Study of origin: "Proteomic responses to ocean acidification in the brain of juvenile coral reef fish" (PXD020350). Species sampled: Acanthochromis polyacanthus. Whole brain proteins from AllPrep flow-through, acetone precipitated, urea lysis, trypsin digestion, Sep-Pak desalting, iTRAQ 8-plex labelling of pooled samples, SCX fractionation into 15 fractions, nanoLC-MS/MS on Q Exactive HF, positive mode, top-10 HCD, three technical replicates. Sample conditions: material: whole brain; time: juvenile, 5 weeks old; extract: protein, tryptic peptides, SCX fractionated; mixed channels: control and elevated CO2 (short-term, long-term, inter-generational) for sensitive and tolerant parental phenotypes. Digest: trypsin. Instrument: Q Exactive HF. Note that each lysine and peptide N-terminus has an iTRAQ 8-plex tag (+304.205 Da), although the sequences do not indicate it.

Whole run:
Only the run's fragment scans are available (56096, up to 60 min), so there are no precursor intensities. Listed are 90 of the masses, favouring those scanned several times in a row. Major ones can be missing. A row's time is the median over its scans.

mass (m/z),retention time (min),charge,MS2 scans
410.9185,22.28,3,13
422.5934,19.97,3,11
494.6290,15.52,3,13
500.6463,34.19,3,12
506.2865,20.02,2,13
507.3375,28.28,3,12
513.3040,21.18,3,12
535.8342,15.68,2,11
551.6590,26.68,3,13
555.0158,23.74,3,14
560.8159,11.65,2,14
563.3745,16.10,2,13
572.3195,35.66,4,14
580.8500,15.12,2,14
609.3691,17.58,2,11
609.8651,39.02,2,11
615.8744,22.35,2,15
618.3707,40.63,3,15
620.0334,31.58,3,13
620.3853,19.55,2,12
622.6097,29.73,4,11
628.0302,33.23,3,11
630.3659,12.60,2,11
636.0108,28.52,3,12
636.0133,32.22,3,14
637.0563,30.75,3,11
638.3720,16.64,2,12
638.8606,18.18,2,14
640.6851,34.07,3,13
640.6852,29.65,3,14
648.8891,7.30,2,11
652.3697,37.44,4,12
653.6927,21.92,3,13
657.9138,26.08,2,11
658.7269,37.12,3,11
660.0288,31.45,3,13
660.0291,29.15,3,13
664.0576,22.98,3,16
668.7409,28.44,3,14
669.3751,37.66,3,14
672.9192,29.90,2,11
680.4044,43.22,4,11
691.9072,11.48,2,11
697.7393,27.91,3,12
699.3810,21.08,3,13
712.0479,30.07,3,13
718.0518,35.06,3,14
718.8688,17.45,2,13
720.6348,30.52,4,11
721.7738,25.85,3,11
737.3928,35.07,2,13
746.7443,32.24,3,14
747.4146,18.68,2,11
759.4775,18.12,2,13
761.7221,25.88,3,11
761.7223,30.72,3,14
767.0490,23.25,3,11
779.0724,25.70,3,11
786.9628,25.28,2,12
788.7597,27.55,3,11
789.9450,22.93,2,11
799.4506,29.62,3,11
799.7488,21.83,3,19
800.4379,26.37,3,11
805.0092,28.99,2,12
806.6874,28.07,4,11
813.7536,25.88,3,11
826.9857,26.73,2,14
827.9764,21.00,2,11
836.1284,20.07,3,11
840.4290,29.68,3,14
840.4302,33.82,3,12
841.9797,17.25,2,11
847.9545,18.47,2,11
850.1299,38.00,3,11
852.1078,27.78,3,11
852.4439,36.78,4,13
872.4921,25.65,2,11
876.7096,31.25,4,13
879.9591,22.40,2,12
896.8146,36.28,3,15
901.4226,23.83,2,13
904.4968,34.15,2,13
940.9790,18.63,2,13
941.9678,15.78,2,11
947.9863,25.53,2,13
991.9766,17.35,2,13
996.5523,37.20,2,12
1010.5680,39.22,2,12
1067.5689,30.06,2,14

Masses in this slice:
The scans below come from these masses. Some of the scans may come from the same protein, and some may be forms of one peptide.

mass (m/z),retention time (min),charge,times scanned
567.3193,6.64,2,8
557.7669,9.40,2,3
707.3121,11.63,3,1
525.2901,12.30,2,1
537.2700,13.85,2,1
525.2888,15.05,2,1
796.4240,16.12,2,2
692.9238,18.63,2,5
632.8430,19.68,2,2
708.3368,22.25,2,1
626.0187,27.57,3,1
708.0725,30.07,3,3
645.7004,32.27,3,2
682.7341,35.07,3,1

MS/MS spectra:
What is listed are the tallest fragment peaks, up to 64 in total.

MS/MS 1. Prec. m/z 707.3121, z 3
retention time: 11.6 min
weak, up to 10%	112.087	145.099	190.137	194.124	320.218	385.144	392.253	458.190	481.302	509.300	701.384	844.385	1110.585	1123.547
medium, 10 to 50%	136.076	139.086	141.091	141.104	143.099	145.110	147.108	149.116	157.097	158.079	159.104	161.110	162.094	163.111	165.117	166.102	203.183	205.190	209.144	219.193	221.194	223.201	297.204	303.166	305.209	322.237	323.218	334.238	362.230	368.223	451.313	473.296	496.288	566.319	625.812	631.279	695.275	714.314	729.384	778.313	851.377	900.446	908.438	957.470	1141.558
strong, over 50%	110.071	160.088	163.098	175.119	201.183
Fragment ions: y1 +R (175.119); y7 (695.275); b1 +G (362.230); b2 +F (509.300); b3 +G (566.319); b4 +Y (729.384); b7 +GGG (900.446); b8 +G (957.470); b10 +PS (1141.558); y7-CH4SO (631.279); y8-CH4SO (778.313); b10-H2O (1123.547); a1 (334.238); a2 (481.302); imm H (110.071); imm R-NH3 (112.087); imm Y (136.076); whole tag (305.209)
Suggested sequence: GFGYGGGGPSHM[+15.9949]GGGM[+15.9949]SDR
Estimated confidence: very high
From: Myelin expression factor 2 (A0A3Q1G1Z3)

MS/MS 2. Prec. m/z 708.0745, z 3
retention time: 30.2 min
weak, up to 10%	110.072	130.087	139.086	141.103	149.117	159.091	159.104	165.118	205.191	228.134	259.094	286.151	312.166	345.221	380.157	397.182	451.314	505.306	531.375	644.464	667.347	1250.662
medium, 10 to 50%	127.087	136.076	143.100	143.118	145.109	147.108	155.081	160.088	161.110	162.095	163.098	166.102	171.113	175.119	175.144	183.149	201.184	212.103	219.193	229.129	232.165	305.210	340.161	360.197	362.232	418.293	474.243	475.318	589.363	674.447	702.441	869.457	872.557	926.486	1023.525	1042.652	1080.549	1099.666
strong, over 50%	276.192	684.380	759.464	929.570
Fragment ions: y1 +R (175.119); y3 +AN (360.197); y4 +N (474.243); y6 +PI (684.380); y8 +GQ (869.457); y9 +G (926.486); y10 +P (1023.525); y11 +G (1080.549); y13 +GL (1250.662); b1 +G (362.232); b2 +L (475.318); b4 +GG (589.363); b5 +I (702.441); b6 +G (759.464); b7 +L (872.557); b8 +G (929.570); b9 +L (1042.652); b10 +G (1099.666); y6-NH3 (667.347); a5 (674.447); GP-CO internal (127.087); LG-CO internal (143.118); GP internal (155.081); LG internal (171.113); GPG internal (212.103); IN internal (228.134); PGGQ internal (340.161); whole tag (305.210)
Suggested sequence: GLGGIGLGLGPGGQPINANR
Estimated confidence: very high
From: Myelin expression factor 2 (A0A3Q1G1Z3)

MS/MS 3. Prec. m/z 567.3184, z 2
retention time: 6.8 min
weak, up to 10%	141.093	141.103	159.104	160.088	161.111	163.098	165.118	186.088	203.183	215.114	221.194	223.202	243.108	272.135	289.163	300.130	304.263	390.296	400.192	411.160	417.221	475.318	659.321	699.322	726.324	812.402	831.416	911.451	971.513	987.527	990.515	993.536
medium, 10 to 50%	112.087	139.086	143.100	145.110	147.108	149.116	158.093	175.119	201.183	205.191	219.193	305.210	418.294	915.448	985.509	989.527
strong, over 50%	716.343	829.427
Fragment ions: y1 +R (175.119); y3 +GG (289.163); y4 +Q (417.221); y7 +GGQ (659.321); y8 +G (716.343); b1 +I (418.294); b2 +G (475.318); y1-NH3 (158.093); y2-NH3 (215.114); y3-NH3 (272.135); y4-NH3 (400.192); y8-NH3 (699.322); GGQ internal (243.108); GGGQ internal (300.130); imm R-NH3 (112.087); whole tag (305.210)
Suggested sequence: IGGGQQGGR
Estimated confidence: very high
From: Myelin expression factor 2 (A0A3Q1G1Z3)

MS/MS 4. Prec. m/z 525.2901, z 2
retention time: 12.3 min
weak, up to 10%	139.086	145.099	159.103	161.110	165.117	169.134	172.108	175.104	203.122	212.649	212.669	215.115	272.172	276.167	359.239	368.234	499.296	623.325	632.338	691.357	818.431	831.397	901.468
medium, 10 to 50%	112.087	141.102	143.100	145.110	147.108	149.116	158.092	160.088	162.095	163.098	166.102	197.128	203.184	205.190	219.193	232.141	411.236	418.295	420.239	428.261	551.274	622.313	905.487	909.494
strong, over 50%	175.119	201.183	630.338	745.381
Fragment ions: y1 +R (175.119); y2 +G (232.141); y4 +PV (428.261); y5 +A (499.296); y6 +M (630.338); b1 +D (420.239); b2 +M (551.274); b3 +A (622.313); b5 +PV (818.431); y1-NH3 (158.092); y2-NH3 (215.115); y4-NH3 (411.236); imm R-NH3 (112.087)
Suggested sequence: DMAPVGR
Estimated confidence: very high
From: Myelin expression factor 2 (A0A3Q1G1Z3)

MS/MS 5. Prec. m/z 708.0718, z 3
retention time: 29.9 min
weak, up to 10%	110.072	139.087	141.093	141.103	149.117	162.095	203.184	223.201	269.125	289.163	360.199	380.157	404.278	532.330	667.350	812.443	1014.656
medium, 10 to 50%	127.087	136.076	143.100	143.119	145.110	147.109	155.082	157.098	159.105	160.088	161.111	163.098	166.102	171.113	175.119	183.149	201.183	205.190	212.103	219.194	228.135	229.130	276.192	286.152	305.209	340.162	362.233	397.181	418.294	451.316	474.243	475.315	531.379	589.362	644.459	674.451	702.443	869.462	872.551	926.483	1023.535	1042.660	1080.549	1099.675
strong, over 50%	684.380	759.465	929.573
Same precursor as scan 2 and at about the same time. Shared peaks include scan 2's y1, y3, y4, y6, y8, y9, y10 and y11.
Fragment ions: y1 +R (175.119); y2 +N (289.163); y3 +A (360.199); y4 +N (474.243); y6 +PI (684.380); y7 +Q (812.443); y8 +G (869.462); y9 +G (926.483); y10 +P (1023.535); y11 +G (1080.549); b1 +G (362.233); b2 +L (475.315); b4 +GG (589.362); b5 +I (702.443); b6 +G (759.465); b7 +L (872.551); b8 +G (929.573); b9 +L (1042.660); b10 +G (1099.675); y6-NH3 (667.350); a5 (674.451); a9 (1014.656); GP-CO internal (127.087); LG-CO internal (143.119); GP internal (155.082); LG internal (171.113); GPG internal (212.103); IN internal (228.135); GPGG internal (269.125); PGGQ internal (340.162)
Suggested sequence: GLGGIGLGLGPGGQPINANR
Estimated confidence: very high
From: Myelin expression factor 2 (A0A3Q1G1Z3)

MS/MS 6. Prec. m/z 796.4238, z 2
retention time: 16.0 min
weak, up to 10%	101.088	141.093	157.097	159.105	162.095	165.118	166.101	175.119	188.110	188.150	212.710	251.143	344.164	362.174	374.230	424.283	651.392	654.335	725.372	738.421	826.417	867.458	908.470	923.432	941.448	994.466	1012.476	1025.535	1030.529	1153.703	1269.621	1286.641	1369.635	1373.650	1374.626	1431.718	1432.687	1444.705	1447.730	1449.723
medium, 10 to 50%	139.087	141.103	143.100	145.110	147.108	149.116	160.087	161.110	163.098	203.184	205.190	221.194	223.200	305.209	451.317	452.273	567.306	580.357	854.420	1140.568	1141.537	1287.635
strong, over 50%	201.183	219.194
Fragment ions: y1 +K (451.317); y2 +E (580.357); y3 +A (651.392); y4 +S (738.421); y5 +E (867.458); y7 +SA (1025.535); y8 +D (1140.568); b1 +F (452.273); b2 +D (567.306); b3 +S (654.335); b4 +A (725.372); b5 +E (854.420); b6 +S (941.448); b7 +A (1012.476); b8 +E (1141.537); b6-H2O (923.432); b7-H2O (994.466); a1 (424.283); a5 (826.417); whole tag (305.209)
Suggested sequence: FDSAESAEK
Estimated confidence: very high
From: Myelin expression factor 2 (A0A3Q1G1Z3)

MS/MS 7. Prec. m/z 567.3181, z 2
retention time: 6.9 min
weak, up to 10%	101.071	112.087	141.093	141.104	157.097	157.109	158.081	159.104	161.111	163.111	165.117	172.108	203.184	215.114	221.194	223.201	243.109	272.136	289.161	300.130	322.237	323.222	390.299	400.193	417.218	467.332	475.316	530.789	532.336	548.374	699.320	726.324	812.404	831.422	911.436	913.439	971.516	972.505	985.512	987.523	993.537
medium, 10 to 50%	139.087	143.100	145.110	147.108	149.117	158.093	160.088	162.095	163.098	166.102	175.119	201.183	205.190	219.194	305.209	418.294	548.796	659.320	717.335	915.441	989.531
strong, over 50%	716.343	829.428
The same precursor as scan 3 and at about the same time. Shared peaks include scan 3's b1, b2, y1, y3, y4, y7 and y8.
Fragment ions: y1 +R (175.119); y3 +GG (289.161); y4 +Q (417.218); y7 +GGQ (659.320); y8 +G (716.343); b1 +I (418.294); b2 +G (475.316); b3 +G (532.336); y1-H2O (157.109); y1-NH3 (158.093); y2-NH3 (215.114); y3-NH3 (272.136); y4-NH3 (400.193); y8-NH3 (699.320); a1 (390.299); GGQ internal (243.109); GGGQ internal (300.130); imm Q (101.071); imm R-NH3 (112.087); whole tag (305.209)
Suggested sequence: IGGGQQGGR
Estimated confidence: very high
From: Myelin expression factor 2 (A0A3Q1G1Z3)

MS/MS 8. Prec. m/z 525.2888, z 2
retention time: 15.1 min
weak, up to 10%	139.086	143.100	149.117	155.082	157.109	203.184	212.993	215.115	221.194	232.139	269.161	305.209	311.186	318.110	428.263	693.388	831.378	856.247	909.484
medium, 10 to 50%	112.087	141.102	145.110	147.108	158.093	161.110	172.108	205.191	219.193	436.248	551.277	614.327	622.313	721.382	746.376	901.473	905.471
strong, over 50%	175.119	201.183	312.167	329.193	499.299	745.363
Fragment ions: y1 +R (175.119); y2 +G (232.139); y4 +PV (428.263); y5 +A (499.299); y6 +D (614.327); b1 +M (436.248); b2 +D (551.277); b3 +A (622.313); y1-H2O (157.109); y1-NH3 (158.093); y2-NH3 (215.115); imm R-NH3 (112.087); whole tag (305.209)
Suggested sequence: MDAPVGR
Estimated confidence: low
Other candidates: DMAPVGR - very low; DMAVPGR - very low

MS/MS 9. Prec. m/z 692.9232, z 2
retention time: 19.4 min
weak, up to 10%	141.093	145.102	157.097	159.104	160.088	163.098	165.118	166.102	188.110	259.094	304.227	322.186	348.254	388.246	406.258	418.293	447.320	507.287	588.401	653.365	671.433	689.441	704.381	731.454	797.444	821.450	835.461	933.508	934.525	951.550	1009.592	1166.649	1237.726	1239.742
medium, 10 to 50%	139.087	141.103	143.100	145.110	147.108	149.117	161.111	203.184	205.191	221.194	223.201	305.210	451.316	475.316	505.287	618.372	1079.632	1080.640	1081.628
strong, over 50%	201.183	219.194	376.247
Fragment ions: y1 +K (451.316); y4 +TMN (797.444); y6 +VL (1009.592); b1 +A (376.247); b2 +V (475.316); b3 +L (588.401); b4 +T (689.441); b6 +MN (934.525); b4-H2O (671.433); a1 (348.254); a2 (447.320); whole tag (305.210)
Suggested sequence: AVLTMNK
Estimated confidence: high
From: Myelin expression factor 2 (A0A3Q1G1Z3)

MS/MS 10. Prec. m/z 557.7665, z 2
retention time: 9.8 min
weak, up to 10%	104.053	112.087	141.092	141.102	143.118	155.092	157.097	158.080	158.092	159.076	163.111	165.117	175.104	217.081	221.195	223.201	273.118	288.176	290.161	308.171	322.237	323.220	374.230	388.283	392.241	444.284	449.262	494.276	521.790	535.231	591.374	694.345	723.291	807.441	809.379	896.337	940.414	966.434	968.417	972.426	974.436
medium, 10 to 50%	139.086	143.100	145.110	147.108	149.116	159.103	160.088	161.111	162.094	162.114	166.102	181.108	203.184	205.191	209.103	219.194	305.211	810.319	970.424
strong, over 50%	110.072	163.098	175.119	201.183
Fragment ions: y1 +R (175.119); y5 (535.231); y7 +GM (723.291); b1 +S (392.241); b2 +G (449.262); b5 +MGG (694.345); b7 +MD (940.414); y1-NH3 (158.092); y2-NH3 (273.118); imm M (104.053); imm R-NH3 (112.087); whole tag (305.211)
Suggested sequence: SGMGGMDR
Estimated confidence: high
From: Myelin expression factor 2 (A0A3Q1G1Z3)

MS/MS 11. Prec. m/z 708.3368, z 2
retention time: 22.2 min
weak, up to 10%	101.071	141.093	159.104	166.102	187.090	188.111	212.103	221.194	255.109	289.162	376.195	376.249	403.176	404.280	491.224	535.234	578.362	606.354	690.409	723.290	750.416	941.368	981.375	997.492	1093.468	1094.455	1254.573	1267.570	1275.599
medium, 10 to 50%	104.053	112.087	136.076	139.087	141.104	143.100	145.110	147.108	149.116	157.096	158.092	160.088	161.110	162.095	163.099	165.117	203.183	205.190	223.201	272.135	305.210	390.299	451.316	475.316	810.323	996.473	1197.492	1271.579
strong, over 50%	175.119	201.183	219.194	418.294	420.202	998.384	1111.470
Fragment ions: y1 +R (175.119); y2 +N (289.162); y3 +M (420.202); y4 +D (535.234); y6 +GM (723.290); y7 +S (810.323); y8 +M (941.368); y9 +G (998.384); b1 +L (418.294); b2 +G (475.316); b3 +M (606.354); b5 +SG (750.416); b7 +MD (996.473); y1-NH3 (158.092); y2-NH3 (272.135); y3-NH3 (403.176); y9-NH3 (981.375); a1 (390.299); a3 (578.362); imm M (104.053); imm R-NH3 (112.087); whole tag (305.210)
Suggested sequence: LGMSGMDMNR
Estimated confidence: very high
From: Myelin expression factor 2 (A0A3Q1G1Z3)

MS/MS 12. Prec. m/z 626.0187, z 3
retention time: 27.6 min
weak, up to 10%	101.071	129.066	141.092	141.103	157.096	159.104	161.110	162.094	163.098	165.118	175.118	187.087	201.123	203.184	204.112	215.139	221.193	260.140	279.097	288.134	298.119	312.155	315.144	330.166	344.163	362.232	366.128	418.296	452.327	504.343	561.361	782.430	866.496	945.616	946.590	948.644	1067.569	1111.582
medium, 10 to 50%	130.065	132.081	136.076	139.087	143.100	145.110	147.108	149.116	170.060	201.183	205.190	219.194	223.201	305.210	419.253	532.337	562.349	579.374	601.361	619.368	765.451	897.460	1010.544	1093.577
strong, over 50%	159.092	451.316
Fragment ions: y1 +K (451.316); y2 +Q (579.374); y3 +W (765.451); y4 +T (866.496); b1 +N (419.253); b2 +L (532.337); b3 +S (619.368); b4 +Y (782.430); b5 +D (897.460); b6 +L (1010.544); b7 +T (1111.582); y2-H2O (561.361); y2-NH3 (562.349); b3-H2O (601.361); b7-H2O (1093.577); a2 (504.343); LS internal (201.123); LT internal (215.139); TW-CO internal (260.140); YD internal (279.097); TW internal (288.134); DLT-H2O internal (312.155); WQ internal (315.144); DLT internal (330.166); SYD internal (366.128); imm Q (101.071); imm Y (136.076); imm W (159.092); whole tag (305.210)
Suggested sequence: NLSYDLTWQK
Estimated confidence: very high
From: Myelin expression factor 2 (A0A3Q1G1Z3)

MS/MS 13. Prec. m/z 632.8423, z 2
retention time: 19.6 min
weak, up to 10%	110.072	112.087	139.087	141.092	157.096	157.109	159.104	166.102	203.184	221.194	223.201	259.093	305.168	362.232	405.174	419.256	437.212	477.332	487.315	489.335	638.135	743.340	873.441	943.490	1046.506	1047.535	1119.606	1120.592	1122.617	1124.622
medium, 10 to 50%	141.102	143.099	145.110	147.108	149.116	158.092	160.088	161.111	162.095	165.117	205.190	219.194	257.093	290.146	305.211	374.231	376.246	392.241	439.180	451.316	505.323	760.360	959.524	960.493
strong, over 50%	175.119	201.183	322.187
Fragment ions: y1 +R (175.119); y2 +F (322.187); y3 +D (437.212); y6 +PPE (760.360); y7 +L (873.441); b1 +S (392.241); b2 +L (505.323); b6 (943.490); y1-H2O (157.109); y1-NH3 (158.092); y6-NH3 (743.340); b2-H2O (487.315); a2 (477.332); PPED internal (439.180); imm R-NH3 (112.087); whole tag (305.211)
Suggested sequence: SLPPEDFR
Estimated confidence: very high
From: Myelin expression factor 2 (A0A3Q1G1Z3)

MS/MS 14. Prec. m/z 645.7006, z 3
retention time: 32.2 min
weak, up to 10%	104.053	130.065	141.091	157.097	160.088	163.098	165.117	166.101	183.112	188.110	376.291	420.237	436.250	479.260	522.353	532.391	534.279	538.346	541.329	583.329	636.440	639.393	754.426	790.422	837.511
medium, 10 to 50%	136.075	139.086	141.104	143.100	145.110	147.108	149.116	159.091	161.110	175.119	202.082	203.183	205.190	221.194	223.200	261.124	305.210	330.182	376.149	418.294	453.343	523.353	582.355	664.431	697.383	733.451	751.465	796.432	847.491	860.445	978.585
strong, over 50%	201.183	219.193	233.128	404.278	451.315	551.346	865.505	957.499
Fragment ions: y1 +K (451.315); y2 +M (582.355); y3 +D (697.383); y4 +Y (860.445); y5 +P (957.499); b1 +V (404.278); b2 +F (551.346); b3 +I (664.431); b4 +S (751.465); b5 +N (865.505); b6 +I (978.585); b4-H2O (733.451); b5-H2O (847.491); a2 (523.353); a3 (636.440); a5 (837.511); SN internal (202.082); PY-CO internal (233.128); PY internal (261.124); PYD internal (376.149); imm M (104.053); imm Y (136.075); whole tag (305.210)
Suggested sequence: VFISNIPYDMK
Estimated confidence: very high
From: Myelin expression factor 2 (A0A3Q1G1Z3)

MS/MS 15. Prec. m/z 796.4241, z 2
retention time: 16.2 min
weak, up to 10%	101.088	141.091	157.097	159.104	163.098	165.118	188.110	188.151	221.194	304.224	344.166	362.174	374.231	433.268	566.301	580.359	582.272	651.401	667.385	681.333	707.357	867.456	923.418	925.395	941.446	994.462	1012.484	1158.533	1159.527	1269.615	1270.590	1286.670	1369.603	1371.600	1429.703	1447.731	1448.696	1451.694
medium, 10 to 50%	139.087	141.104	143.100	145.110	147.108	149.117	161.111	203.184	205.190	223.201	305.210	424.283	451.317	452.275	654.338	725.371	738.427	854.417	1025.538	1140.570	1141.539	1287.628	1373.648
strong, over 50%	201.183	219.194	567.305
The same precursor as scan 6 and at about the same time. Shared peaks include that scan's b7, b8, y1, y2, y3, y4, y7 and y8.
Fragment ions: y1 +K (451.317); y2 +E (580.359); y3 +A (651.401); y4 +S (738.427); y7 +SAE (1025.538); y8 +D (1140.570); b1 +F (452.275); b2 +D (567.305); b3 +S (654.338); b4 +A (725.371); b5 +E (854.417); b6 +S (941.446); b7 +A (1012.484); b8 +E (1141.539); b4-H2O (707.357); b7-H2O (994.462); a1 (424.283); whole tag (305.210)
Suggested sequence: FDSAESAEK
Estimated confidence: very high
From: Myelin expression factor 2 (A0A3Q1G1Z3)

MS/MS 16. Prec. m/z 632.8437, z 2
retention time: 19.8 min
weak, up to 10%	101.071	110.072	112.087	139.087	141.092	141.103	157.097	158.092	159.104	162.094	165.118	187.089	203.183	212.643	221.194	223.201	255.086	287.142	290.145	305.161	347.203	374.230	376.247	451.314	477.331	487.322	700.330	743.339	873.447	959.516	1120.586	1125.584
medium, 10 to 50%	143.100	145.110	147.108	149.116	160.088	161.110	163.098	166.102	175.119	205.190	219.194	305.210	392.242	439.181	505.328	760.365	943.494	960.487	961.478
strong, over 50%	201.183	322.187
The same precursor as scan 13 and at about the same time. The peaks in common include scan 13's b1, b2, b6, y1, y2, y6 and y7.
Fragment ions: y1 +R (175.119); y2 +F (322.187); y6 (760.365); y7 +L (873.447); b1 +S (392.242); b2 +L (505.328); b6 (943.494); y1-NH3 (158.092); y2-NH3 (305.161); y6-NH3 (743.339); b2-H2O (487.322); a2 (477.331); PPED internal (439.181); imm R-NH3 (112.087); whole tag (305.210)
Suggested sequence: SLPPEDFR
Estimated confidence: high
From: Myelin expression factor 2 (A0A3Q1G1Z3)

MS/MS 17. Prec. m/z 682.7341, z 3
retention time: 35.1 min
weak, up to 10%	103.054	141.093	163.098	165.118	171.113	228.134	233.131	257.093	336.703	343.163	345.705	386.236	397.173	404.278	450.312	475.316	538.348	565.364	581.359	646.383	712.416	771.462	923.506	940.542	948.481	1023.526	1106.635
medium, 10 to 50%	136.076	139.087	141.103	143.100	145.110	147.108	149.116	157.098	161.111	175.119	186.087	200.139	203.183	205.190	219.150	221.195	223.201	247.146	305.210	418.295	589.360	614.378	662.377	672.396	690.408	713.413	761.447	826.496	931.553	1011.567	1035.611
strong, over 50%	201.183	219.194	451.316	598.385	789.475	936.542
Fragment ions: y1 +K (451.316); y2 +F (598.385); y3 +D (713.413); y4 +L (826.496); y5 +N (940.542); y6 +A (1011.567); b1 +L (418.295); b2 +G (475.316); b3 +N (589.360); b4 +T (690.408); b5 +V (789.475); b6 +F (936.542); b7 +V (1035.611); y2-NH3 (581.359); y5-NH3 (923.506); b4-H2O (672.396); b5-H2O (771.462); VA internal (171.113); AN internal (186.087); NL-CO internal (200.139); VF-CO internal (219.150); NL internal (228.134); VF internal (247.146); whole tag (305.210)
Suggested sequence: LGNTVFVANLDFK
Estimated confidence: very high
From: Myelin expression factor 2 (A0A3Q1G1Z3)

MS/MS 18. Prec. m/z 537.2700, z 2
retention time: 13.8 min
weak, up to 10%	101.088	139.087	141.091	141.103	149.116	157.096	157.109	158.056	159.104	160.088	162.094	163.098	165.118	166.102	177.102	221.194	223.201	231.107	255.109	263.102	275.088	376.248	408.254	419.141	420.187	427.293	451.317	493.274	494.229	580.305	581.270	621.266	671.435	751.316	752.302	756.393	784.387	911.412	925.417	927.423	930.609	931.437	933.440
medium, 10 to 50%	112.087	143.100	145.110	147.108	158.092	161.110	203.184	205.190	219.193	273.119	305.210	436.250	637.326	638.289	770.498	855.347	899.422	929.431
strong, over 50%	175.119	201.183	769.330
Fragment ions: y1 +R (175.119); y4 +GFD (494.229); y5 +S (581.270); y6 +G (638.289); b1 +M (436.250); b2 +G (493.274); b3 +S (580.305); b4 +G (637.326); b5 +F (784.387); b6 +D (899.422); y1-H2O (157.109); y1-NH3 (158.092); y2-NH3 (273.119); y3-NH3 (420.187); y6-NH3 (621.266); a1 (408.254); imm R-NH3 (112.087); whole tag (305.210)
Suggested sequence: MGSGFDR
Estimated confidence: very high
From: Myelin expression factor 2 (A0A3Q1G1Z3)

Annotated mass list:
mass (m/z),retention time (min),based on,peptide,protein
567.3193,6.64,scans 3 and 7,IGGGQQGGR,Myelin expression factor 2 (A0A3Q1G1Z3)
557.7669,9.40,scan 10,SGMGGMDR,Myelin expression factor 2 (A0A3Q1G1Z3)
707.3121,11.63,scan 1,GFGYGGGGPSHM[+15.9949]GGGM[+15.9949]SDR,Myelin expression factor 2 (A0A3Q1G1Z3)
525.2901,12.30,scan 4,DMAPVGR,Myelin expression factor 2 (A0A3Q1G1Z3)
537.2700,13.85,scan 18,MGSGFDR,Myelin expression factor 2 (A0A3Q1G1Z3)
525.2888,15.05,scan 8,MDAPVGR (only a guess),-
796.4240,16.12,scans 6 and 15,FDSAESAEK,Myelin expression factor 2 (A0A3Q1G1Z3)
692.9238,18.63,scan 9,AVLTMNK,Myelin expression factor 2 (A0A3Q1G1Z3)
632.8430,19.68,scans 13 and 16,SLPPEDFR,Myelin expression factor 2 (A0A3Q1G1Z3)
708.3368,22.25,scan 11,LGMSGMDMNR,Myelin expression factor 2 (A0A3Q1G1Z3)
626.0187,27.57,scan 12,NLSYDLTWQK,Myelin expression factor 2 (A0A3Q1G1Z3)
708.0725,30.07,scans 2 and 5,GLGGIGLGLGPGGQPINANR,Myelin expression factor 2 (A0A3Q1G1Z3)
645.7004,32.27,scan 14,VFISNIPYDMK,Myelin expression factor 2 (A0A3Q1G1Z3)
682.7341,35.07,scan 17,LGNTVFVANLDFK,Myelin expression factor 2 (A0A3Q1G1Z3)

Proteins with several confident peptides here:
- Scans 1, 2, 3, 4, 5, 6, 7, 9, 10, 11, 12, 13, 14, 15, 16, 17 and 18: 13 peptides of Myelin expression factor 2 (A0A3Q1G1Z3). These scans cover residues 84-94, 139-145, 171-179, 213-225, 293-300, 311-330, 384-390, 397-404, 456-491, 505-514 and 545-553 of its 576 residues.